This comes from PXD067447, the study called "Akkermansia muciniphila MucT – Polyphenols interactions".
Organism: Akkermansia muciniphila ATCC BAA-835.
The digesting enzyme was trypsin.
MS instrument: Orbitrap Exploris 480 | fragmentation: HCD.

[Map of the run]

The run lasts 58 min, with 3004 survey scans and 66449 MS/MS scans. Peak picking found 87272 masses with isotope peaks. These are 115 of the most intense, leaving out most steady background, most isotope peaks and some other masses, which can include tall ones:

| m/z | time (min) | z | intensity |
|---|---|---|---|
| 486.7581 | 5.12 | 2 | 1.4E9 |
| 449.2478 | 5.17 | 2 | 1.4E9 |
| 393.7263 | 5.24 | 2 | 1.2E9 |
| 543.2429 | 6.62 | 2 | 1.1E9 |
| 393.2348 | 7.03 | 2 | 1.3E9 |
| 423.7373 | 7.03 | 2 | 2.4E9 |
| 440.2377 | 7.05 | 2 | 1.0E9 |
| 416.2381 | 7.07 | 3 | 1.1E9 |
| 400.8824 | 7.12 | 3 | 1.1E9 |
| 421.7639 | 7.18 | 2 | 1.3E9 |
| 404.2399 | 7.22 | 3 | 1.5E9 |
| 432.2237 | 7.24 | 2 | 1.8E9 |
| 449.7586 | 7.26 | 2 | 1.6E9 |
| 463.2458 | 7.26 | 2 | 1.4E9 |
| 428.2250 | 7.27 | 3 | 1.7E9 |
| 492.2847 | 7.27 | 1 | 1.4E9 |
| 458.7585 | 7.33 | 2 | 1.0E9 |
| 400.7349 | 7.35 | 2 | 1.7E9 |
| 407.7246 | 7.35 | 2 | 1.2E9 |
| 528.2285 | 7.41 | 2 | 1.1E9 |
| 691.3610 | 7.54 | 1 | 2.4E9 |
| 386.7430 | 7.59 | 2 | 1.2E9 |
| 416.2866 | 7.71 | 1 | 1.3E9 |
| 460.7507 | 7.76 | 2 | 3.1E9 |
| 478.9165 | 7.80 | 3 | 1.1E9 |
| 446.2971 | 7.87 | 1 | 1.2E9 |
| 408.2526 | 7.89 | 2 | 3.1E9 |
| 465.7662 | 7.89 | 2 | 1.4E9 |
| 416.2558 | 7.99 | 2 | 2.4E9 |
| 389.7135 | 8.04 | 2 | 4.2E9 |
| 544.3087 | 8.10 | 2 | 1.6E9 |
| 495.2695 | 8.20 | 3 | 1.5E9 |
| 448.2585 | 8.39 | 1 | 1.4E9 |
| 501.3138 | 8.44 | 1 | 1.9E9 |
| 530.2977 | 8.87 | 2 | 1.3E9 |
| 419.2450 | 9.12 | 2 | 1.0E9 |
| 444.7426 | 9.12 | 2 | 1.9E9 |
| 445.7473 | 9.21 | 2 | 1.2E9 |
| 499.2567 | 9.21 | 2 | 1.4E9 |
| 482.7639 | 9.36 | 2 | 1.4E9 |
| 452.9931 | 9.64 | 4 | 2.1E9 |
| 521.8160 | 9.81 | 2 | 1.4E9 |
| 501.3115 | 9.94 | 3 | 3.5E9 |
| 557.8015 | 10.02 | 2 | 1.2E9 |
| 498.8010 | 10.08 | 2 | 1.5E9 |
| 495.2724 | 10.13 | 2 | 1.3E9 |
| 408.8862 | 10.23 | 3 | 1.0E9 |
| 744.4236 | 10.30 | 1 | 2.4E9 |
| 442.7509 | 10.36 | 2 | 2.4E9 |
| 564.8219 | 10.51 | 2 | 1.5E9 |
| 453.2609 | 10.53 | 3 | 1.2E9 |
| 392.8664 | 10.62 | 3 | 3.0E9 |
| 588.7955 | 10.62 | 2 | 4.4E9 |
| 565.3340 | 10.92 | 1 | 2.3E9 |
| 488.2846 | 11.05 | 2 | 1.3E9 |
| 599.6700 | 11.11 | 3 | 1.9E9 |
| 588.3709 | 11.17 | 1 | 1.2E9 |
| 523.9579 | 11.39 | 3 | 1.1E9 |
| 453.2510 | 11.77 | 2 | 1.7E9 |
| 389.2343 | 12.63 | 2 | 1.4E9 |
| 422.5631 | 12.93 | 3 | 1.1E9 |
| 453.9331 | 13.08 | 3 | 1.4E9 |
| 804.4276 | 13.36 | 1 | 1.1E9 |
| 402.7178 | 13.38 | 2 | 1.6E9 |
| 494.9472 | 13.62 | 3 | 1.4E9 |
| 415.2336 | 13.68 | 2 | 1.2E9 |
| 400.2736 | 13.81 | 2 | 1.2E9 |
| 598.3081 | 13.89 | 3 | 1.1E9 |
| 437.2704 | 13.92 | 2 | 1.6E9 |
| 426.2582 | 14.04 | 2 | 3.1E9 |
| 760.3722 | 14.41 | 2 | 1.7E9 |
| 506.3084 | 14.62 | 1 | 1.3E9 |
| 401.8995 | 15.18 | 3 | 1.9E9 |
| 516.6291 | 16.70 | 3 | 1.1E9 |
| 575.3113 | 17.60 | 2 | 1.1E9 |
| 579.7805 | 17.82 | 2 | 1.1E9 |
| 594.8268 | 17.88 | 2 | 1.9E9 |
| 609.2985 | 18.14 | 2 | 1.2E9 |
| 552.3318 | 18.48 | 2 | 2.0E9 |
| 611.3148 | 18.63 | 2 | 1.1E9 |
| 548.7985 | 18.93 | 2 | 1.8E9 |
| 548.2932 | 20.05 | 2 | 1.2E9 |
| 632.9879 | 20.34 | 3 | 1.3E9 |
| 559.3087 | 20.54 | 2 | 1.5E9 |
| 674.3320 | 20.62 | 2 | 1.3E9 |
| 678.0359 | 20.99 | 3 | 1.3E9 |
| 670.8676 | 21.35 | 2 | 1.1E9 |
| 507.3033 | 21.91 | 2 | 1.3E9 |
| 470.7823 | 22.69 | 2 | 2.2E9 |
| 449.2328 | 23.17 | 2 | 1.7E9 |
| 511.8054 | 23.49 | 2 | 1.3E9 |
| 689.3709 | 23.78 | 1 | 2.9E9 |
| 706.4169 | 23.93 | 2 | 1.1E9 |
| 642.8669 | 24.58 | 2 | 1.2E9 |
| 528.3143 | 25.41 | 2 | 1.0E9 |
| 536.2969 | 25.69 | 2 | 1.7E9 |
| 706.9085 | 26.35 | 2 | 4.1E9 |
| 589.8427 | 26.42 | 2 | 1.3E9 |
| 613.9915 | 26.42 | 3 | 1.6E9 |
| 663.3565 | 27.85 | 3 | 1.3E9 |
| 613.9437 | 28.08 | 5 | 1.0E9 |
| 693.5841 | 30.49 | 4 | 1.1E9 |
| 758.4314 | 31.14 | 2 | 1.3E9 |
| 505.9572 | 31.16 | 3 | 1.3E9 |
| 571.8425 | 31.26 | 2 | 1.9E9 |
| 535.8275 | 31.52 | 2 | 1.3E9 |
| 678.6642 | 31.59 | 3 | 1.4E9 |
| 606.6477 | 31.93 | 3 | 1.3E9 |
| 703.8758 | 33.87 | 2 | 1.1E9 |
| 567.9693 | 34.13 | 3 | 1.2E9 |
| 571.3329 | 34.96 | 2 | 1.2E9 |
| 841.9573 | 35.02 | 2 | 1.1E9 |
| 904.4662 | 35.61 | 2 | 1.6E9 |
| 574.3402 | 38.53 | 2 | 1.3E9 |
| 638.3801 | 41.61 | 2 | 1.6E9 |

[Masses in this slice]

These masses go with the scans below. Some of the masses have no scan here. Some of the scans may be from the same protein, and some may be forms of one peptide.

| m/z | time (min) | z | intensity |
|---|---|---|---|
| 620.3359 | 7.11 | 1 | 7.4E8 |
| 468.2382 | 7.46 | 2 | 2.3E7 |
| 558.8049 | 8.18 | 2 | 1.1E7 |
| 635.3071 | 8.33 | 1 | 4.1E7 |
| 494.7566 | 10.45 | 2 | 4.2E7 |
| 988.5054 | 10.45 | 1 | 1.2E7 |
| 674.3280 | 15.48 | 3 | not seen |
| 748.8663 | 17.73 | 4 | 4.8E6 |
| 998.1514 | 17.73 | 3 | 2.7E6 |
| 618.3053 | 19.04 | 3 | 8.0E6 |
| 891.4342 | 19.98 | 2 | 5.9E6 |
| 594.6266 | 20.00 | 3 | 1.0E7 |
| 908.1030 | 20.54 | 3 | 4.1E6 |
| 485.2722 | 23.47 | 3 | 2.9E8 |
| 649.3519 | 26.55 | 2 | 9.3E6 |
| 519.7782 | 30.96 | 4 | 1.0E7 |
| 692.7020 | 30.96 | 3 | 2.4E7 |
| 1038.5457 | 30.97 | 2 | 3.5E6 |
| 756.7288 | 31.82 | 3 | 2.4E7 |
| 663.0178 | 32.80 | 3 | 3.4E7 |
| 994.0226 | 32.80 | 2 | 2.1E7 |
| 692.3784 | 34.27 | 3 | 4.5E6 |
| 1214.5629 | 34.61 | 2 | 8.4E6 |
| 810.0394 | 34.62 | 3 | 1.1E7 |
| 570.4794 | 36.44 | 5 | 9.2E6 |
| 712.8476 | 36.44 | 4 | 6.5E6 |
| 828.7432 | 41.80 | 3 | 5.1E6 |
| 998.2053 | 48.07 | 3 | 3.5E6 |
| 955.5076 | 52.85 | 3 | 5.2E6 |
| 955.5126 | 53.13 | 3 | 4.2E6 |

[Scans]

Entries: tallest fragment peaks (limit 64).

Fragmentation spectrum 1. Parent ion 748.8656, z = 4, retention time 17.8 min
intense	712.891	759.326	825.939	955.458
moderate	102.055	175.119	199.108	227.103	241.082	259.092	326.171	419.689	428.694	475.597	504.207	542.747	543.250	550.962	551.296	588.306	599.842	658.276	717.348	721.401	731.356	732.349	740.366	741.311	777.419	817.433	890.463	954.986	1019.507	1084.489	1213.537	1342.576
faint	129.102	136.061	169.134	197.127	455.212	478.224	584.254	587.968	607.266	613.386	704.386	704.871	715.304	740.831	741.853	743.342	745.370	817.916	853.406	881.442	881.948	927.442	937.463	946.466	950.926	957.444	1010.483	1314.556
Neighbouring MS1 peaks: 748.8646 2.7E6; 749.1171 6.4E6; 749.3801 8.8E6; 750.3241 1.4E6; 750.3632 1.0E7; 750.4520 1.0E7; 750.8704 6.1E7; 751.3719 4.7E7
Ranked matches:
- RQEEDTPVEEEPEPEGRFPQPVKNR (99%)
From: Peptidase M60 domain-containing protein (Amuc_1514, B2ULE8)
Fragment matches:
- 175.119: y1
- 613.386: y5
- 599.842: y10^2+
- 712.891: y12^2+
- 475.597: y12^3+
- 777.419: y13^2+
- 825.939: y14^2+
- 550.962: y14^3+
- 890.463: y15^2+
- 954.986: y16^2+
- 1019.507: y17^2+
- 745.370: y19^3+
- 543.250: b4
- 658.276: b5
- 759.326: b6
- 428.694: b7^2+
- 955.458: b8
- 478.224: b8^2+
- 1084.489: b9
- 542.747: b9^2+
- 1213.537: b10
- 607.266: b10^2+
- 1342.576: b11
- 704.386: y12-NH3^2+
- 817.433: y14-NH3^2+
- 881.442: y15-H2O^2+
- 881.948: y15-NH3^2+
- 946.466: y16-NH3^2+
- 1010.483: y17-H2O^2+
- 741.311: b6-H2O
- 419.689: b7-H2O^2+
- 169.134: internal-PV-CO
- 197.127: internal-PV
- 199.108: internal-TP
- 227.103: internal-EP
- 241.082: internal-EE-H2O
- 259.092: internal-EE
- 326.171: internal-PVE
- 455.212: internal-PVEE
- 584.254: internal-PVEEE
- 102.055: immonium E
- 551.296: y14^3+ 13C

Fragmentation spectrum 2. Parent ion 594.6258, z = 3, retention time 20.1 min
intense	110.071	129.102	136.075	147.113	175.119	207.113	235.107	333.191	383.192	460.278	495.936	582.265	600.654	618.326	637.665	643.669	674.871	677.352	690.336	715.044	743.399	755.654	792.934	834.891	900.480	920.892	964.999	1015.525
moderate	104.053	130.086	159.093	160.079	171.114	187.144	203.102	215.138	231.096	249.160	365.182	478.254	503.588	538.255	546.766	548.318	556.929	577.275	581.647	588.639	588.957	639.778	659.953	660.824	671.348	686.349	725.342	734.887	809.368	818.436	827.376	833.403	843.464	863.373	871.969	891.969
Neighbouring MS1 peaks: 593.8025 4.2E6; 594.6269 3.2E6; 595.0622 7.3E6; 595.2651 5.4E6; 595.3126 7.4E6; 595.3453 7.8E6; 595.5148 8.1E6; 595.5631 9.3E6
Ranked matches:
- IGCHTDSLHKLDEWK (99%)
From: Peptidase M60 domain-containing protein (Amuc_1514, B2ULE8)
Fragment matches:
- 147.113: y1
- 333.191: y2
- 690.336: y5
- 818.436: y6
- 478.254: y7^2+
- 686.349: y11^2+
- 503.588: y12^3+
- 834.891: y14^2+
- 556.929: y14^3+
- 171.114: b2
- 827.376: b8
- 546.766: b10^2+
- 660.824: b12^2+
- 725.342: b13^2+
- 129.102: y1-H2O
- 130.086: y1-NH3
- 677.352: y11-H2O^2+
- 809.368: b8-H2O
- 538.255: b10-NH3^2+
- 588.957: parent-NH3^3+
- 110.071: immonium H
- 159.093: immonium W

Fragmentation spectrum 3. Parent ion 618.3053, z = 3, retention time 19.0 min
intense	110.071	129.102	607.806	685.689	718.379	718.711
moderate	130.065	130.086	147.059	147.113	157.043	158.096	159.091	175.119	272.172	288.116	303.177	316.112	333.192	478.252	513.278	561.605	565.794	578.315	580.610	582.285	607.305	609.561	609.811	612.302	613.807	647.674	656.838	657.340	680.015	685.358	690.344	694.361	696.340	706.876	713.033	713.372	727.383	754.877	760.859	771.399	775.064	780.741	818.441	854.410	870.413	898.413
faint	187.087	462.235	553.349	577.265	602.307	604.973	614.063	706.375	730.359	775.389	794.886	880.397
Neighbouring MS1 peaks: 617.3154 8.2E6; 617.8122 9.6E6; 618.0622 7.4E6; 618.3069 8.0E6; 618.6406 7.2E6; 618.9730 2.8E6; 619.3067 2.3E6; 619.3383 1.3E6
Against scan 2, the neutral mass is about 71.04 Da heavier. The peaks in common include scan 2's y1, y2, y5, y6 and y7^2+. Moved by the same mass, divided by the ion's charge: that scan's b8 to 898.413, b10^2+ to 582.285, b12^2+ to 696.340, b13^2+ to 760.859, y14^2+ to 870.413.
Ranked matches:
- IGC[+71.0371]HTDSLHKLDEWK (75%)
From: Peptidase M60 domain-containing protein (Amuc_1514, B2ULE8), if the peptide is right
Fragment matches:
- 147.113: y1
- 333.192: y2
- 462.235: y3
- 577.265: y4
- 690.344: y5
- 818.441: y6
- 478.252: y7^2+
- 578.315: y9^2+
- 754.877: y12^2+
- 561.605: y13^3+
- 870.413: y14^2+
- 580.610: y14^3+
- 898.413: b8
- 582.285: b10^2+
- 696.340: b12^2+
- 760.859: b13^2+
- 129.102: y1-H2O
- 130.086: y1-NH3
- 880.397: b8-H2O
- 612.302: parent-H2O^3+
- 110.071: immonium H
- 159.091: immonium W

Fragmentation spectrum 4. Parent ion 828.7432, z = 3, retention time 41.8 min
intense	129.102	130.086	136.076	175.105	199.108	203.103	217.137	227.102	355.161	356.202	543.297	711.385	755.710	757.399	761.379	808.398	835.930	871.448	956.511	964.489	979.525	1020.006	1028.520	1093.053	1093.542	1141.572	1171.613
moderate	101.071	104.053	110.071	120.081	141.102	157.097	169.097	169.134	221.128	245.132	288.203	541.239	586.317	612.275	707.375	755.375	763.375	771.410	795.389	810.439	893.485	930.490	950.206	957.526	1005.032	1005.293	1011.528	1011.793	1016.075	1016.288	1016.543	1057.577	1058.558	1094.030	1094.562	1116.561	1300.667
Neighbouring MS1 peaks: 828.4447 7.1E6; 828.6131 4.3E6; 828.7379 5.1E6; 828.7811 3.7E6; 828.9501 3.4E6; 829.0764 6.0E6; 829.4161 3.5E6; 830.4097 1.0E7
Ranked matches:
- TTPEQWAEQLENTKAPWGEIR (99%)
From: Peptidase M60 domain-containing protein (Amuc_1514, B2ULE8)
Fragment matches:
- 288.203: y2
- 757.399: y6
- 1057.577: y9
- 1171.613: y10
- 586.317: y10^2+
- 1300.667: y11
- 707.375: y12^2+
- 771.410: y13^2+
- 835.930: y14^2+
- 871.448: y15^2+
- 964.489: y16^2+
- 1028.520: y17^2+
- 1093.053: y18^2+
- 1141.572: y19^2+
- 761.379: y19^3+
- 203.103: b2
- 810.439: y7-H2O
- 1020.006: y17-NH3^2+
- 175.105: a2
- 355.161: internal-PEQ
- 541.239: internal-PEQW
- 612.275: internal-PEQWA
- 101.071: immonium Q

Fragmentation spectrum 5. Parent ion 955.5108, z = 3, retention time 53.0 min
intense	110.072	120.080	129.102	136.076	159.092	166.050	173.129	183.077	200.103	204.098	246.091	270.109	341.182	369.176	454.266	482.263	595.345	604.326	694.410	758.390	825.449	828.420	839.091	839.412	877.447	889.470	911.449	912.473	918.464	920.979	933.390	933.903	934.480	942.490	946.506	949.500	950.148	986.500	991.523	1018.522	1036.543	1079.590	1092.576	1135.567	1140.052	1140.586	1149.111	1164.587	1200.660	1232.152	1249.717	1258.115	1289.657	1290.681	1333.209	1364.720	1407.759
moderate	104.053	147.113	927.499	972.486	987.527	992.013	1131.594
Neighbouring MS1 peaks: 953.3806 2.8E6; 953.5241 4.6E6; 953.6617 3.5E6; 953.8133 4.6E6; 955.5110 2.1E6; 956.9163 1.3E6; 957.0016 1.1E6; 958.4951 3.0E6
Ranked matches:
- AQPGDVILVMSNGGFEGIHAKLLEALNA (90%)
From: UDP-N-acetylmuramate (Amuc_0681, B2UPY3)
Fragment matches:
- 204.098: y2
- 1249.717: y12
- 920.979: y18^2+
- 986.500: y19^2+
- 1092.576: y21^2+
- 1149.111: y22^2+
- 1333.209: y26^2+
- 200.103: b2
- 912.473: y18-NH3^2+
- 183.077: b2-NH3
- 949.500: parent-H2O^3+
- 270.109: internal-PGD
- 369.176: internal-PGDV
- 482.263: internal-PGDVI
- 595.345: internal-PGDVIL
- 104.053: immonium M
- 110.072: immonium H
- 120.080: immonium F

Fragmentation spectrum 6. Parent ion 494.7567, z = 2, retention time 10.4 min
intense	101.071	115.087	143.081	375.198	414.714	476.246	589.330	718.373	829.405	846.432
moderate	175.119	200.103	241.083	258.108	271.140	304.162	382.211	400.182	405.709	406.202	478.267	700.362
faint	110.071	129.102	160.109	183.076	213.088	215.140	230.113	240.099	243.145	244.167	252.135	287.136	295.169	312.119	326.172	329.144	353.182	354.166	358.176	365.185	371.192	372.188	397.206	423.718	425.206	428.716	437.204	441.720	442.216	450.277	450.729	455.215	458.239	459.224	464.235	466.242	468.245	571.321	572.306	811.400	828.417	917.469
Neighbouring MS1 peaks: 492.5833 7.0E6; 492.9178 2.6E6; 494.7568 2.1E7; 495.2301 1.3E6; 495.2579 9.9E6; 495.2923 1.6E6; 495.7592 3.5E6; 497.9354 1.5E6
Ranked matches:
- AAQELTAER (99%)
From: Peptidase M60 domain-containing protein (Amuc_1514, B2ULE8)
Fragment matches:
- 175.119: y1
- 304.162: y2
- 375.198: y3
- 476.246: y4
- 589.330: y5
- 295.169: y5^2+
- 718.373: y6
- 846.432: y7
- 423.718: y7^2+
- 917.469: y8
- 143.081: b2
- 271.140: b3
- 400.182: b4
- 287.136: y2-NH3
- 358.176: y3-NH3
- 458.239: y4-H2O
- 459.224: y4-NH3
- 230.113: y4-NH3^2+
- 571.321: y5-H2O
- 572.306: y5-NH3
- 700.362: y6-H2O
- 828.417: y7-H2O
- 829.405: y7-NH3
- 414.714: y7-H2O^2+
- 450.729: y8-NH3^2+
- 115.087: a2
- 243.145: a3
- 372.188: a4
- 200.103: internal-AQ
- 215.140: internal-LT
- 240.099: internal-QE-H2O
- 258.108: internal-QE
- 329.144: internal-AQE
- 353.182: internal-QEL-H2O
- 371.192: internal-QEL
- 101.071: immonium Q

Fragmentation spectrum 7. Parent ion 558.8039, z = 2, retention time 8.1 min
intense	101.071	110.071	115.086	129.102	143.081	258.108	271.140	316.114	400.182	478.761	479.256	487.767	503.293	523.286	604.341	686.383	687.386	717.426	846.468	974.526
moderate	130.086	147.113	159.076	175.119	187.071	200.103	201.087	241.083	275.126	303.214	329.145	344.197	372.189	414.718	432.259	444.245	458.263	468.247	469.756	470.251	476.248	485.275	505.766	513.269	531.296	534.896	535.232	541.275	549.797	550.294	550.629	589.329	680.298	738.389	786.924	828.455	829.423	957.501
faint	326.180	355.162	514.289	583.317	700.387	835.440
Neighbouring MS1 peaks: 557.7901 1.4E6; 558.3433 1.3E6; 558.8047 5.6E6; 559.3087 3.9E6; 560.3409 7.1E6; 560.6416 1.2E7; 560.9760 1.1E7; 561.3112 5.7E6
Compared with scan 6, this peptide measures about 128.09 Da heavier. The peaks in common include scan 6's b2, b3 and b4. Moved by the same mass: scan 6's y1 to 303.214 (y2 here), y2 to 432.259 (y3 here), y3 to 503.293 (y4 here), y4 to 604.341 (y5 here), y5 to 717.426 (y6 here).
Ranked matches:
- AAQELTAERK (99%)
From: Peptidase M60 domain-containing protein (Amuc_1514, B2ULE8)
Fragment matches:
- 147.113: y1
- 303.214: y2
- 432.259: y3
- 503.293: y4
- 604.341: y5
- 717.426: y6
- 846.468: y7
- 974.526: y8
- 487.767: y8^2+
- 523.286: y9^2+
- 143.081: b2
- 271.140: b3
- 400.182: b4
- 513.269: b5
- 129.102: y1-H2O
- 130.086: y1-NH3
- 828.455: y7-H2O
- 957.501: y8-NH3
- 478.761: y8-H2O^2+
- 479.256: y8-NH3^2+
- 115.086: a2
- 372.189: a4
- 485.275: a5
- 549.797: parent-H2O^2+
- 550.294: parent-NH3^2+
- 200.103: internal-AQ
- 201.087: internal-AE
- 258.108: internal-QE
- 329.145: internal-AQE
- 101.071: immonium Q

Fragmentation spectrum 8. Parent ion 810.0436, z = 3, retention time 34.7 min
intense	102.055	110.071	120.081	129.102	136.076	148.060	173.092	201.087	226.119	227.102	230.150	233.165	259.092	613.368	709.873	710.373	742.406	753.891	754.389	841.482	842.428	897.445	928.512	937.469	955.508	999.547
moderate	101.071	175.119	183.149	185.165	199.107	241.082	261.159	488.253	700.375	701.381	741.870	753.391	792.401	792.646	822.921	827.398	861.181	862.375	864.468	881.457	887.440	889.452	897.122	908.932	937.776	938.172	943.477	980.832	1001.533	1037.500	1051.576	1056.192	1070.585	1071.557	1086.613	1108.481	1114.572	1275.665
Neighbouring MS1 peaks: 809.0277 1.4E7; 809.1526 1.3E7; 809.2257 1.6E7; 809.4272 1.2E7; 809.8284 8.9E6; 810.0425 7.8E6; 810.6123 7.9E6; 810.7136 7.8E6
Ranked matches:
- MKDLPAWLPSKDYPACYTAEE (90%)
From: Peptidase M60 domain-containing protein (Amuc_1514, B2ULE8)
Fragment matches:
- 148.060: y1
- 488.253: b4
- 842.428: b7
- 955.508: b8
- 908.932: b16^2+
- 259.092: y2-H2O
- 102.055: immonium E
- 136.076: immonium Y
Another precursor seems to contribute: KLTGKPTISVGSVGLKGDFTNAFDGGPEAEAASVEPLVER (5+), giving y1 175.119, y5 613.368, y6 742.406, y7 841.482, y8 928.512, y9 999.547, y10 1070.585

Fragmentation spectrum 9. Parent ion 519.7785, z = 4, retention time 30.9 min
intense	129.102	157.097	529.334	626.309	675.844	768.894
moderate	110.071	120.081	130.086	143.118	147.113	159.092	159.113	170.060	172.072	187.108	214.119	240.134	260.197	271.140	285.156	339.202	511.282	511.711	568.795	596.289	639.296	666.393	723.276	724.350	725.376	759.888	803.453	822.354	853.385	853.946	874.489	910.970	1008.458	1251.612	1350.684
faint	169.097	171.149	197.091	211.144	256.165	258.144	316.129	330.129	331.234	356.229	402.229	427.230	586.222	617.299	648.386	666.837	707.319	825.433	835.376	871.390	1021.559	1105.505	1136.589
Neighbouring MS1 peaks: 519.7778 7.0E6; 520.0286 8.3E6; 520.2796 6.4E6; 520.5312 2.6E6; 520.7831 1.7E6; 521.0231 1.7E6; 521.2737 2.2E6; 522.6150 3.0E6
Ranked matches:
- GVVNGISVVDDFAHHPTAIK (99%)
From: UDP-N-acetylmuramate (Amuc_0681, B2UPY3)
Fragment matches:
- 147.113: y1
- 260.197: y2
- 331.234: y3
- 529.334: y5
- 666.393: y6
- 803.453: y7
- 402.229: y7^2+
- 874.489: y8
- 1021.559: y9
- 511.282: y9^2+
- 1136.589: y10
- 568.795: y10^2+
- 1251.612: y11
- 626.309: y11^2+
- 1350.684: y12
- 675.844: y12^2+
- 725.376: y13^2+
- 768.894: y14^2+
- 825.433: y15^2+
- 853.946: y16^2+
- 910.970: y17^2+
- 157.097: b2
- 256.165: b3
- 427.230: b5
- 130.086: y1-NH3
- 648.386: y6-H2O
- 617.299: y11-H2O^2+
- 666.837: y12-H2O^2+
- 759.888: y14-H2O^2+
- 129.102: a2
- 159.113: internal-SV-CO
- 169.097: internal-SV-H2O
- 172.072: internal-NG
- 187.108: internal-SV
- 214.119: internal-VN
- 240.134: internal-GIS-H2O
- 258.144: internal-GIS
- 271.140: internal-VNG
- 285.156: internal-NGI
- 330.129: internal-VDD
- 110.071: immonium H
- 120.081: immonium F

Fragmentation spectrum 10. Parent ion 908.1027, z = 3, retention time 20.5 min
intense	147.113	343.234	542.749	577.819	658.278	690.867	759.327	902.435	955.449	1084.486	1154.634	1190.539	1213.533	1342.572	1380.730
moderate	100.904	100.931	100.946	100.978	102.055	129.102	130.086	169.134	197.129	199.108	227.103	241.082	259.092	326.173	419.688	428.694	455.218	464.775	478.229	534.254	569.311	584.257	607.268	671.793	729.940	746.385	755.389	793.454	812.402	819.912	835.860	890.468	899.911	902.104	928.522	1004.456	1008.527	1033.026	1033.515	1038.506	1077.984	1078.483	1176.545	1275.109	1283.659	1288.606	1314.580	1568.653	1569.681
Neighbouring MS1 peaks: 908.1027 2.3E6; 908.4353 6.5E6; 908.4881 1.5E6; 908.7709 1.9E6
Against scan 1, the neutral mass is about 270.15 Da lighter. Recurring here: that scan's b7^2+, b8, b8^2+, b9, b9^2+, b10, b10^2+ and b11. Shifted by that mass, divided by the ion's charge: that scan's y5 to 343.234 (y3 here), y10^2+ to 464.775 (y8^2+ here), y12^2+ to 577.819 (y10^2+ here), y14^2+ to 690.867 (y12^2+ here), y15^2+ to 755.389 (y13^2+ here).
Ranked matches:
- RQEEDTPVEEEPEPEGRFPQPVK (99%)
From: Peptidase M60 domain-containing protein (Amuc_1514, B2ULE8)
Fragment matches:
- 147.113: y1
- 343.234: y3
- 464.775: y8^2+
- 1154.634: y10
- 577.819: y10^2+
- 1380.730: y12
- 690.867: y12^2+
- 755.389: y13^2+
- 819.912: y14^2+
- 1033.026: y18^2+
- 658.278: b5
- 759.327: b6
- 428.694: b7^2+
- 955.449: b8
- 478.229: b8^2+
- 1084.486: b9
- 542.749: b9^2+
- 1213.533: b10
- 607.268: b10^2+
- 1342.572: b11
- 671.793: b11^2+
- 1004.456: b17^2+
- 1077.984: b18^2+
- 1190.539: b20^2+
- 1288.606: b22^2+
- 129.102: y1-H2O
- 130.086: y1-NH3
- 569.311: y10-NH3^2+
- 746.385: y13-H2O^2+
- 419.688: b7-H2O^2+
- 1314.580: a11
- 902.104: parent-H2O^3+
- 902.435: parent-NH3^3+
- 169.134: internal-PV-CO
- 197.129: internal-PV
- 199.108: internal-TP
- 227.103: internal-EP
- 241.082: internal-EE-H2O
- 259.092: internal-EE
- 326.173: internal-PVE
- 584.257: internal-PVEEE
- 102.055: immonium E
- 1078.483: b18^2+ 13C

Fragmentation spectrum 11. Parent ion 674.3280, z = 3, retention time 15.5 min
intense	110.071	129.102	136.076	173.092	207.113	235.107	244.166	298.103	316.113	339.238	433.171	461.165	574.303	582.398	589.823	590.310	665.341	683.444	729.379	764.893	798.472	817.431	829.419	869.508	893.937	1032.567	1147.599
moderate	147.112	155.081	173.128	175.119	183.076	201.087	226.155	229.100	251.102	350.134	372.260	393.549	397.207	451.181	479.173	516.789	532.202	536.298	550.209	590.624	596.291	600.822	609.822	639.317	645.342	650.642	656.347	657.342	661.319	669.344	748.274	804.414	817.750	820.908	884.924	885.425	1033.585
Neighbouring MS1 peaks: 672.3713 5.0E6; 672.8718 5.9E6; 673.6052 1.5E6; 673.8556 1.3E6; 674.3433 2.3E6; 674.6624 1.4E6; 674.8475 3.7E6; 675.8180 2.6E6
Ranked matches:
- AYEEAQEEKARQAAEAAR (90%)
From: Peptidase M60 domain-containing protein (Amuc_1514, B2ULE8)
Fragment matches:
- 175.119: y1
- 536.298: y10^2+
- 600.822: y11^2+
- 665.341: y12^2+
- 729.379: y13^2+
- 764.893: y14^2+
- 829.419: y15^2+
- 893.937: y16^2+
- 596.291: y16^3+
- 235.107: b2
- 656.347: y12-H2O^2+
- 820.908: y15-NH3^2+
- 884.924: y16-H2O^2+
- 885.425: y16-NH3^2+
- 207.113: a2
- 136.076: immonium Y
Another precursor seems to contribute: EADYADTPLKPK (2+), giving y1 147.112, b2 201.087, y2 244.166, b3 316.113, y3 372.260, b4 479.173, b5 550.209, y5 582.398, y6 683.444, y7 798.472, y8 869.508, y9 1032.567, y10 1147.599

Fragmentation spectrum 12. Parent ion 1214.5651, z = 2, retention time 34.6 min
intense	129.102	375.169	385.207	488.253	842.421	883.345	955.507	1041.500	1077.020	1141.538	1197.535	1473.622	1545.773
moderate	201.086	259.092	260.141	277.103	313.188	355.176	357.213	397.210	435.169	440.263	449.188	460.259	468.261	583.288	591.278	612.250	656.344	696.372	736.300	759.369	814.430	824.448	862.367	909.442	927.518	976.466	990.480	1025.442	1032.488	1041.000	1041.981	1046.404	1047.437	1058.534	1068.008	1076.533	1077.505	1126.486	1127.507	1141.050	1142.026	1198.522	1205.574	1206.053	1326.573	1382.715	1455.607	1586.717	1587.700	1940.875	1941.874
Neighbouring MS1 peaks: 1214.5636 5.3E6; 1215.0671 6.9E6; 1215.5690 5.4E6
Same neutral mass as scan 8, at another charge and at about the same time. Shared peaks include that scan's b4, b7 and b8.
Ranked matches:
- MKDLPAWLPSKDYPACYTAEE (99%)
From: Peptidase M60 domain-containing protein (Amuc_1514, B2ULE8)
Fragment matches:
- 277.103: y2
- 449.188: y4
- 612.250: y5
- 883.345: y8
- 1046.404: y9
- 1473.622: y13
- 1586.717: y14
- 1940.875: y17
- 260.141: b2
- 375.169: b3
- 488.253: b4
- 656.344: b6
- 842.421: b7
- 955.507: b8
- 1382.715: b12
- 1545.773: b13
- 990.480: b17^2+
- 1041.000: b18^2+
- 1141.050: b20^2+
- 259.092: y2-H2O
- 1455.607: y13-H2O
- 1032.488: b18-NH3^2+
- 1068.008: b19-NH3^2+
- 460.259: a4
- 814.430: a7
- 927.518: a8
- 1206.053: parent-NH3^2+
- 201.086: internal-AE
- 313.188: internal-PSK
- 355.176: internal-PAW
- 357.213: internal-KDL
- 397.210: internal-DLPA
- 435.169: internal-YPAC
- 468.261: internal-LPAW
- 591.278: internal-PSKDY
- 1041.500: b18^2+ 13C
- 1941.874: y17 13C

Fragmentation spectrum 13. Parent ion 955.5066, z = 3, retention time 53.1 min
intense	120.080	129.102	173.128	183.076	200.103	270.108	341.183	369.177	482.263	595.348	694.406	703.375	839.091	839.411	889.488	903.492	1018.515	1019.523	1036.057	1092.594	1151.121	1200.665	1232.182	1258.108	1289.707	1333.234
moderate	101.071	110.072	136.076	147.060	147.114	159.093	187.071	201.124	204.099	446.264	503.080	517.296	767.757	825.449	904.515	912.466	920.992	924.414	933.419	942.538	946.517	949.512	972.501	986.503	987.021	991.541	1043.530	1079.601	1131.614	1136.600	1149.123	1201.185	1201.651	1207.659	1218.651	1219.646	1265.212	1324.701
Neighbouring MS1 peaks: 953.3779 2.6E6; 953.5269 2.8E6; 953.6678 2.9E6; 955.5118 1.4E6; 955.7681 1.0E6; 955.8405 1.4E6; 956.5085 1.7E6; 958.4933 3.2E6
Same precursor as scan 5 and at about the same time. Recurring here: scan 5's b2, y2, y18^2+, y19^2+, y21^2+ and y22^2+.
Ranked matches:
- AQPGDVILVMSNGGFEGIHAKLLEALNA (90%)
From: UDP-N-acetylmuramate (Amuc_0681, B2UPY3)
Fragment matches:
- 204.099: y2
- 1079.601: y10
- 920.992: y18^2+
- 986.503: y19^2+
- 1092.594: y21^2+
- 1149.123: y22^2+
- 200.103: b2
- 187.071: y2-NH3
- 912.466: y18-NH3^2+
- 1324.701: y26-NH3^2+
- 183.076: b2-NH3
- 949.512: parent-H2O^3+
- 270.108: internal-PGD
- 369.177: internal-PGDV
- 482.263: internal-PGDVI
- 595.348: internal-PGDVIL
- 101.071: immonium Q
- 110.072: immonium H
- 120.080: immonium F

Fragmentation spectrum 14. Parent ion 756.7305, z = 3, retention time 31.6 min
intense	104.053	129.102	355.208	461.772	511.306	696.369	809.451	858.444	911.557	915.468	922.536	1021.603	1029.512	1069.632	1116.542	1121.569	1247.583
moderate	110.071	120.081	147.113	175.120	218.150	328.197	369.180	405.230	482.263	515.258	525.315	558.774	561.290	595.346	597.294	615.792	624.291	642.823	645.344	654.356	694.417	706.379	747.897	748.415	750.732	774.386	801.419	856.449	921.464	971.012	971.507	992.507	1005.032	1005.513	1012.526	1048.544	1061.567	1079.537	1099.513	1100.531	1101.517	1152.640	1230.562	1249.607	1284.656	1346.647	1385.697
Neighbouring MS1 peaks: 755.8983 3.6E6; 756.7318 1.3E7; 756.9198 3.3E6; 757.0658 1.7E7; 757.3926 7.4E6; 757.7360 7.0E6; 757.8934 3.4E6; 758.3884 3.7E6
Ranked matches:
- KAQPGDVILVMSNGGFEGIHAK (99%)
From: UDP-N-acetylmuramate (Amuc_0681, B2UPY3)
Fragment matches:
- 147.113: y1
- 218.150: y2
- 355.208: y3
- 525.315: y5
- 654.356: y6
- 801.419: y7
- 858.444: y8
- 915.468: y9
- 1029.512: y10
- 515.258: y10^2+
- 1116.542: y11
- 558.774: y11^2+
- 1247.583: y12
- 624.291: y12^2+
- 1346.647: y13
- 328.197: b3
- 597.294: b6
- 696.369: b7
- 809.451: b8
- 405.230: b8^2+
- 922.536: b9
- 461.772: b9^2+
- 1021.603: b10
- 511.306: b10^2+
- 1152.640: b11
- 129.102: y1-H2O
- 1099.513: y11-NH3
- 1230.562: y12-NH3
- 750.732: parent-H2O^3+
- 482.263: internal-PGDVI
- 595.346: internal-PGDVIL
- 104.053: immonium M
- 110.071: immonium H
- 120.081: immonium F

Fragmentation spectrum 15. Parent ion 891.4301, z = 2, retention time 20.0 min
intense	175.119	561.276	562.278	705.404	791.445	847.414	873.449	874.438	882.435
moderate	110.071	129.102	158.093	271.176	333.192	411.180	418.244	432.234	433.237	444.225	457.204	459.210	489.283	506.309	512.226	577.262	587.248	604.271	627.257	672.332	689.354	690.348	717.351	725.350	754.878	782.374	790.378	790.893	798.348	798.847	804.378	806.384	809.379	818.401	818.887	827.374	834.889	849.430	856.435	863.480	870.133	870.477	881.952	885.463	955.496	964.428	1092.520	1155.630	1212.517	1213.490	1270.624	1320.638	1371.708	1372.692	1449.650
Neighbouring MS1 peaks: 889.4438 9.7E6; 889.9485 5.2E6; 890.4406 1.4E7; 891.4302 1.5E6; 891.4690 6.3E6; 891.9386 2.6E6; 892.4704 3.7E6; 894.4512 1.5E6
Same neutral mass as scan 2, in a different charge state and at about the same time. Recurring here: scan 2's b8, b13^2+, y2, y5 and y14^2+.
Ranked matches:
- IGCHTDSLHKLDEWK (90%)
From: Peptidase M60 domain-containing protein (Amuc_1514, B2ULE8)
Fragment matches:
- 333.192: y2
- 577.262: y4
- 690.348: y5
- 955.496: y7
- 1155.630: y9
- 1270.624: y10
- 1371.708: y11
- 754.878: y12^2+
- 806.384: y13^2+
- 834.889: y14^2+
- 411.180: b4
- 512.226: b5
- 627.257: b6
- 827.374: b8
- 964.428: b9
- 1092.520: b10
- 1320.638: b12
- 725.350: b13^2+
- 129.102: y1-H2O
- 444.225: y3-H2O
- 672.332: y5-H2O
- 809.379: b14-H2O^2+
- 882.435: parent-H2O^2+
- 110.071: immonium H

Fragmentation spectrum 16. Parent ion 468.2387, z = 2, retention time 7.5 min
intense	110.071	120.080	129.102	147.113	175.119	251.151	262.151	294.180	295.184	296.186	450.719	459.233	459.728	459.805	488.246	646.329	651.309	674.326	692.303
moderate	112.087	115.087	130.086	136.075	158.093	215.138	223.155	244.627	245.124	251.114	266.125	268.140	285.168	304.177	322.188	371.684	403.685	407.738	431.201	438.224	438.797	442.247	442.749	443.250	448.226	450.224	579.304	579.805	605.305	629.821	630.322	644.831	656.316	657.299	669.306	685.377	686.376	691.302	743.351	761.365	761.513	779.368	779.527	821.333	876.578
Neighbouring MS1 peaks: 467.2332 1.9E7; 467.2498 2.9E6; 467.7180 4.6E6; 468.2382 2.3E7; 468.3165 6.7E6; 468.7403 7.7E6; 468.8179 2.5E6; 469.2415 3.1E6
Ranked matches:
- QRYPESR (98%)
From: UDP-N-acetylmuramate (Amuc_0681, B2UPY3)
Fragment matches:
- 175.119: y1
- 262.151: y2
- 488.246: y4
- 244.627: y4^2+
- 651.309: y5
- 285.168: b2
- 448.226: b3
- 674.326: b5
- 158.093: y1-NH3
- 245.124: y2-NH3
- 268.140: b2-NH3
- 431.201: b3-NH3
- 656.316: b5-H2O
- 657.299: b5-NH3
- 743.351: b6-H2O
- 646.329: a5
- 459.233: parent-H2O^2+
- 459.728: parent-NH3^2+
- 112.087: immonium R-NH3
- 136.075: immonium Y

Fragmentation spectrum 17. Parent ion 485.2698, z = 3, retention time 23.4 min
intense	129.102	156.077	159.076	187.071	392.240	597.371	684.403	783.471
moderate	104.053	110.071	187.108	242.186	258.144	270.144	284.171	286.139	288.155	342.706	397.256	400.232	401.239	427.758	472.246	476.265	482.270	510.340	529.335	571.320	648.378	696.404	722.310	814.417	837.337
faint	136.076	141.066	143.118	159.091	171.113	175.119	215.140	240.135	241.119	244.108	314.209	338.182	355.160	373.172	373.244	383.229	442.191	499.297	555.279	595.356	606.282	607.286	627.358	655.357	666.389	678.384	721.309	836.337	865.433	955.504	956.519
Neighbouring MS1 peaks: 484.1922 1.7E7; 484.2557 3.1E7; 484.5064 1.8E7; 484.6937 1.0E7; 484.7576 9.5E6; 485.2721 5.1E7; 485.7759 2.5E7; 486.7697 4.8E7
Ranked matches:
- RVPEITMQVPAGR (90%)
From: Peptidase M60 domain-containing protein (Amuc_1514, B2ULE8)
Fragment matches:
- 175.119: y1
- 400.232: y4
- 499.297: y5
- 627.358: y6
- 482.270: b4
- 595.356: b5
- 696.404: b6
- 955.504: b8
- 104.053: immonium M

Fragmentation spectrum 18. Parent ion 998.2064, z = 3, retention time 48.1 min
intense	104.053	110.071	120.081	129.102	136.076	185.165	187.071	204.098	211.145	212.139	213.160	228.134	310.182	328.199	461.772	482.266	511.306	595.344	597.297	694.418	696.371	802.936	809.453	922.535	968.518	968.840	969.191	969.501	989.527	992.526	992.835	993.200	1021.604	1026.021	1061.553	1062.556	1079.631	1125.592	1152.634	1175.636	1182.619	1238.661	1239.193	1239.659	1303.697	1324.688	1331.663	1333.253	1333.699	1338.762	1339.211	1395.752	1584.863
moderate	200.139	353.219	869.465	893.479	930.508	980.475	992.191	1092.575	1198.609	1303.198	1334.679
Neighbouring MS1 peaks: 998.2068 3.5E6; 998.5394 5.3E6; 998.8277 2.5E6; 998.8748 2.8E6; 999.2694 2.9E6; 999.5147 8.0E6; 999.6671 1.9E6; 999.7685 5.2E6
Relative to scan 5, the neutral mass is about 128.09 Da heavier. Recurring here: that scan's y2 and y21^2+. Moved by the same mass: that scan's b2 to 328.199 (b3 here).
Ranked matches:
- KAQPGDVILVMSNGGFEGIHAKLLEALNA (99%)
From: UDP-N-acetylmuramate (Amuc_0681, B2UPY3)
Fragment matches:
- 204.098: y2
- 1079.631: y10
- 1092.575: y21^2+
- 200.139: b2
- 328.199: b3
- 482.266: b5
- 597.297: b6
- 696.371: b7
- 809.453: b8
- 922.535: b9
- 461.772: b9^2+
- 1021.604: b10
- 511.306: b10^2+
- 1152.634: b11
- 1239.659: b12
- 1026.021: b20^2+
- 1061.553: b21^2+
- 1125.592: b22^2+
- 1238.661: b24^2+
- 1303.198: b25^2+
- 187.071: y2-NH3
- 1324.688: y26-NH3^2+
- 310.182: b3-H2O
- 992.191: parent-H2O^3+
- 992.526: parent-NH3^3+
- 185.165: internal-VI-CO
- 213.160: internal-VI
- 228.134: internal-LN
- 595.344: internal-PGDVIL
- 104.053: immonium M
- 110.071: immonium H
- 120.081: immonium F
- 1303.697: b25^2+ 13C

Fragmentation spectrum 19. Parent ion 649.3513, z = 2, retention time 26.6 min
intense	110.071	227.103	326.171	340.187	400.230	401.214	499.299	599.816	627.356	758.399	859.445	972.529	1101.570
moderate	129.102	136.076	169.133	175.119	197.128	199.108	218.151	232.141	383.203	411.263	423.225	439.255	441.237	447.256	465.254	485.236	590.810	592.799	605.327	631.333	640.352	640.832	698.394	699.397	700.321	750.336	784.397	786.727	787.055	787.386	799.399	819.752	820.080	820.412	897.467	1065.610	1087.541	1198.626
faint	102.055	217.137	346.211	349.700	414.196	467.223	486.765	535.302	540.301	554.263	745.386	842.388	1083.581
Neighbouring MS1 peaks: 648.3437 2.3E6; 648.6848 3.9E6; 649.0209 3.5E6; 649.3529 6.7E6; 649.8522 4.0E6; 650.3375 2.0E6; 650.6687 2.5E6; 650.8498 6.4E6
Against scan 17, this peptide measures about 156.10 Da lighter. The peaks in common include scan 17's y1, y4, y5 and y6. Shifted by that mass: that scan's b4 to 326.171 (b3 here), b5 to 439.255 (b4 here), b6 to 540.301 (b5 here), b8 to 799.399 (b7 here).
Ranked matches:
- VPEITMQVPAGR (99%)
From: Peptidase M60 domain-containing protein (Amuc_1514, B2ULE8)
Fragment matches:
- 175.119: y1
- 232.141: y2
- 400.230: y4
- 499.299: y5
- 627.356: y6
- 758.399: y7
- 859.445: y8
- 972.529: y9
- 486.765: y9^2+
- 1101.570: y10
- 1198.626: y11
- 599.816: y11^2+
- 197.128: b2
- 326.171: b3
- 439.255: b4
- 540.301: b5
- 799.399: b7
- 383.203: y4-NH3
- 590.810: y11-H2O^2+
- 169.133: a2
- 411.263: a4
- 640.832: parent-NH3^2+
- 199.108: internal-PE-CO
- 227.103: internal-PE
- 340.187: internal-PEI
- 441.237: internal-PEIT
- 102.055: immonium E

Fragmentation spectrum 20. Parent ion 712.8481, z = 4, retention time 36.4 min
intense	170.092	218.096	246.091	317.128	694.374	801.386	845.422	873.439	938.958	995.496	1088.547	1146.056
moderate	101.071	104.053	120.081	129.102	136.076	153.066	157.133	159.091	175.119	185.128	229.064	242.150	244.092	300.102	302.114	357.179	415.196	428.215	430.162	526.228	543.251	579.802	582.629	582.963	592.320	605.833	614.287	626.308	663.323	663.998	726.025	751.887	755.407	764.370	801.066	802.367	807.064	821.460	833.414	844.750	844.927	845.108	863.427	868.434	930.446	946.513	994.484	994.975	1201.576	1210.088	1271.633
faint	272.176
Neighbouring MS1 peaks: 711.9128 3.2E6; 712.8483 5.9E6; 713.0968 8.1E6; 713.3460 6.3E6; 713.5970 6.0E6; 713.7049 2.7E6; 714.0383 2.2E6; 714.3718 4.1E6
Ranked matches:
- NMALQDWIMGWDTKPDRLHHPMR (99%)
From: Peptidase M60 domain-containing protein (Amuc_1514, B2ULE8)
Fragment matches:
- 175.119: y1
- 946.513: y7
- 579.802: y9^2+
- 694.374: y11^2+
- 751.887: y12^2+
- 844.927: y13^2+
- 873.439: y14^2+
- 582.629: y14^3+
- 938.958: y15^2+
- 626.308: y15^3+
- 995.496: y16^2+
- 663.998: y16^3+
- 1088.547: y17^2+
- 726.025: y17^3+
- 1146.056: y18^2+
- 764.370: y18^3+
- 1210.088: y19^2+
- 807.064: y19^3+
- 844.750: y20^3+
- 868.434: y21^3+
- 246.091: b2
- 317.128: b3
- 930.446: y15-NH3^2+
- 1201.576: y19-NH3^2+
- 229.064: b2-NH3
- 300.102: b3-NH3
- 218.096: a2
- 157.133: internal-AL-CO
- 185.128: internal-AL
- 242.150: internal-LQ
- 244.092: internal-QD
- 302.114: internal-DW
- 357.179: internal-LQD
- 415.196: internal-DWI
- 428.215: internal-ALQD
- 101.071: immonium Q
- 104.053: immonium M
- 159.091: immonium W
- 582.963: y14^3+ 13C

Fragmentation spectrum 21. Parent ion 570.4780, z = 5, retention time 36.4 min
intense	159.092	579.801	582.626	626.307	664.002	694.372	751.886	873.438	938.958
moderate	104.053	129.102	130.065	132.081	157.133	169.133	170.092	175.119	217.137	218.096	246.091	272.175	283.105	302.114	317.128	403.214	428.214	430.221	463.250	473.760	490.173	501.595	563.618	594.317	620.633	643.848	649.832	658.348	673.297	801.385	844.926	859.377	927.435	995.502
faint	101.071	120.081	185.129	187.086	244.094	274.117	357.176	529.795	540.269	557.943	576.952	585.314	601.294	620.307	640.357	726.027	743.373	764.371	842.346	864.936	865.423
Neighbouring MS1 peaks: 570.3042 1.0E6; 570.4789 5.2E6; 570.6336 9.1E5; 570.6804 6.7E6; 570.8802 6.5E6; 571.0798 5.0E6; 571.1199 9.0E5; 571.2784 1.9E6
Same neutral mass as scan 20, at another charge and at about the same time. The peaks in common include scan 20's y14^2+, y14^3+, y15^2+, y15^3+, y16^2+, y16^3+, y17^3+ and y18^3+.
Ranked matches:
- NMALQDWIMGWDTKPDRLHHPMR (99%)
From: Peptidase M60 domain-containing protein (Amuc_1514, B2ULE8)
Fragment matches:
- 175.119: y1
- 403.214: y3
- 540.269: y4
- 473.760: y7^2+
- 579.801: y9^2+
- 643.848: y10^2+
- 694.372: y11^2+
- 463.250: y11^3+
- 751.886: y12^2+
- 501.595: y12^3+
- 844.926: y13^2+
- 563.618: y13^3+
- 873.438: y14^2+
- 582.626: y14^3+
- 938.958: y15^2+
- 626.307: y15^3+
- 995.502: y16^2+
- 664.002: y16^3+
- 726.027: y17^3+
- 764.371: y18^3+
- 246.091: b2
- 317.128: b3
- 673.297: b6
- 859.377: b7
- 743.373: y12-NH3^2+
- 842.346: b7-NH3
- 218.096: a2
- 157.133: internal-AL-CO
- 185.129: internal-AL
- 244.094: internal-QD
- 274.117: internal-DW-CO
- 302.114: internal-DW
- 357.176: internal-LQD
- 428.214: internal-ALQD
- 490.173: internal-MGWD
- 101.071: immonium Q
- 104.053: immonium M
- 159.092: immonium W

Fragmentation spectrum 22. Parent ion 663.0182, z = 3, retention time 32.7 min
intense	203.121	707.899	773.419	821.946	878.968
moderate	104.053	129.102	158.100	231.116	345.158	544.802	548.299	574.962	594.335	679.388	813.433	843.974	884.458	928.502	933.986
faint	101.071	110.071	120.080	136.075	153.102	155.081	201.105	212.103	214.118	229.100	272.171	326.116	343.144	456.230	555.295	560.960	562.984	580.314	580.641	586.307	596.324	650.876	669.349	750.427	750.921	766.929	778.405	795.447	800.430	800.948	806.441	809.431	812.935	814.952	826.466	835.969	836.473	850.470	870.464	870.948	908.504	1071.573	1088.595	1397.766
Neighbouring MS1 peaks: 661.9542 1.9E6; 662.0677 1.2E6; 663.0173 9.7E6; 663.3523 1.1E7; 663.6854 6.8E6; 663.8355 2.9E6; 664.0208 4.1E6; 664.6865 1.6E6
Ranked matches:
- MVNPMGGLVYVNVGQRPR (99%)
From: Peptidase M60 domain-containing protein (Amuc_1514, B2ULE8)
Fragment matches:
- 272.171: y2
- 826.466: y7
- 1088.595: y9
- 544.802: y9^2+
- 594.335: y10^2+
- 650.876: y11^2+
- 679.388: y12^2+
- 707.899: y13^2+
- 773.419: y14^2+
- 821.946: y15^2+
- 548.299: y15^3+
- 878.968: y16^2+
- 928.502: y17^2+
- 231.116: b2
- 345.158: b3
- 596.324: y5-NH3
- 809.431: y7-NH3
- 908.504: y8-NH3
- 1071.573: y9-NH3
- 1397.766: y13-NH3
- 813.433: y15-NH3^2+
- 203.121: a2
- 201.105: internal-PM-CO
- 212.103: internal-NP
- 214.118: internal-VN
- 229.100: internal-PM
- 343.144: internal-NPM
- 456.230: internal-PMGGL
- 555.295: internal-PMGGLV
- 101.071: immonium Q
- 104.053: immonium M
- 136.075: immonium Y

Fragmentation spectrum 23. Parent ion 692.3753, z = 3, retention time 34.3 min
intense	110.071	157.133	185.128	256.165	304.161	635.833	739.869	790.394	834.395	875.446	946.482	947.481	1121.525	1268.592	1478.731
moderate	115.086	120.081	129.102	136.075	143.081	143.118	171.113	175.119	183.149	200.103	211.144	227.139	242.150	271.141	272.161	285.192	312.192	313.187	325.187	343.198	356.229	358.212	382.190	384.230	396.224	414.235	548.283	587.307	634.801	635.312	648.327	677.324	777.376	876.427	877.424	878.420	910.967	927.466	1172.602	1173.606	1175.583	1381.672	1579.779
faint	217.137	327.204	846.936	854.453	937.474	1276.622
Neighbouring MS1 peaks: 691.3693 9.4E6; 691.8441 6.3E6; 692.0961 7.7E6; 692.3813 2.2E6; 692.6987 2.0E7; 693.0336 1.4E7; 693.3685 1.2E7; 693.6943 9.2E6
Ranked matches: unassigned
Part of the spectrum fits: MIHYQPELCQHPLFVHIEFPER (4+), giving y1 175.119, y2 304.161, b3 382.190, y4 548.283, y5 677.324, y7 927.466, y9 1173.606

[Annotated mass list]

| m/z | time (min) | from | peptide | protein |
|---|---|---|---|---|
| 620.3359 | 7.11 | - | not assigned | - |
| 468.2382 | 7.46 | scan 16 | QRYPESR | UDP-N-acetylmuramate (B2UPY3) |
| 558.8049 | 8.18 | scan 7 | AAQELTAERK | Peptidase M60 domain-containing protein (B2ULE8) |
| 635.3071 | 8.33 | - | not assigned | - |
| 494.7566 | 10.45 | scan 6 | AAQELTAER | Peptidase M60 domain-containing protein (B2ULE8) |
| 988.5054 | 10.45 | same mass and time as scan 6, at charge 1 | AAQELTAER | Peptidase M60 domain-containing protein (B2ULE8) |
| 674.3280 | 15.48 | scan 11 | AYEEAQEEKARQAAEAAR | Peptidase M60 domain-containing protein (B2ULE8) |
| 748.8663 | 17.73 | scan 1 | RQEEDTPVEEEPEPEGRFPQPVKNR | Peptidase M60 domain-containing protein (B2ULE8) |
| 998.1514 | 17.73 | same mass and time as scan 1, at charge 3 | RQEEDTPVEEEPEPEGRFPQPVKNR | Peptidase M60 domain-containing protein (B2ULE8) |
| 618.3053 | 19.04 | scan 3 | IGC[+71.0371]HTDSLHKLDEWK (uncertain) | Peptidase M60 domain-containing protein (B2ULE8), if the peptide is right |
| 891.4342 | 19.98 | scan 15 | IGCHTDSLHKLDEWK | Peptidase M60 domain-containing protein (B2ULE8) |
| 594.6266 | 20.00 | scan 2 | IGCHTDSLHKLDEWK | Peptidase M60 domain-containing protein (B2ULE8) |
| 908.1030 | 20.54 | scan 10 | RQEEDTPVEEEPEPEGRFPQPVK | Peptidase M60 domain-containing protein (B2ULE8) |
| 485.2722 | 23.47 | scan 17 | RVPEITMQVPAGR | Peptidase M60 domain-containing protein (B2ULE8) |
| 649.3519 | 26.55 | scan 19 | VPEITMQVPAGR | Peptidase M60 domain-containing protein (B2ULE8) |
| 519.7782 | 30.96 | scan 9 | GVVNGISVVDDFAHHPTAIK | UDP-N-acetylmuramate (B2UPY3) |
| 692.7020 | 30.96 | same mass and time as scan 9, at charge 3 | GVVNGISVVDDFAHHPTAIK | UDP-N-acetylmuramate (B2UPY3) |
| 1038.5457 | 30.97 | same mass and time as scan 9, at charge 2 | GVVNGISVVDDFAHHPTAIK | UDP-N-acetylmuramate (B2UPY3) |
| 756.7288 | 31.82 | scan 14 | KAQPGDVILVMSNGGFEGIHAK | UDP-N-acetylmuramate (B2UPY3) |
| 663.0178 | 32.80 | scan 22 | MVNPMGGLVYVNVGQRPR | Peptidase M60 domain-containing protein (B2ULE8) |
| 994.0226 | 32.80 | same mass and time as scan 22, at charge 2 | MVNPMGGLVYVNVGQRPR | Peptidase M60 domain-containing protein (B2ULE8) |
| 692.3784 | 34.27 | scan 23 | not assigned | - |
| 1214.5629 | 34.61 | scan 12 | MKDLPAWLPSKDYPACYTAEE | Peptidase M60 domain-containing protein (B2ULE8) |
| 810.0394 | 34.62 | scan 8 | MKDLPAWLPSKDYPACYTAEE | Peptidase M60 domain-containing protein (B2ULE8) |
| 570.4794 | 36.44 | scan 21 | NMALQDWIMGWDTKPDRLHHPMR | Peptidase M60 domain-containing protein (B2ULE8) |
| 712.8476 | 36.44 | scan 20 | NMALQDWIMGWDTKPDRLHHPMR | Peptidase M60 domain-containing protein (B2ULE8) |
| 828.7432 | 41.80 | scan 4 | TTPEQWAEQLENTKAPWGEIR | Peptidase M60 domain-containing protein (B2ULE8) |
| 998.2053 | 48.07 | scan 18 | KAQPGDVILVMSNGGFEGIHAKLLEALNA | UDP-N-acetylmuramate (B2UPY3) |
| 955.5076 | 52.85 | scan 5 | AQPGDVILVMSNGGFEGIHAKLLEALNA | UDP-N-acetylmuramate (B2UPY3) |
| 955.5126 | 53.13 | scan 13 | AQPGDVILVMSNGGFEGIHAKLLEALNA | UDP-N-acetylmuramate (B2UPY3) |

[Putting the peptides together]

- Scans 1, 2, 4, 6, 7, 8, 10, 11, 12, 15, 17, 19, 20, 21 and 22: 12 peptides of Peptidase M60 domain-containing protein (Amuc_1514, B2ULE8). These scans cover residues 57-66, 101-118, 148-172, 309-336, 341-358, 381-401, 430-452 and 640-660 of its 660 residues. Scan 3 may belong here too.
- Scans 5, 9, 13, 14, 16 and 18: 5 peptides of UDP-N-acetylmuramate (Amuc_0681, B2UPY3). These scans cover residues 319-338, 346-352 and 432-460 of its 460 residues.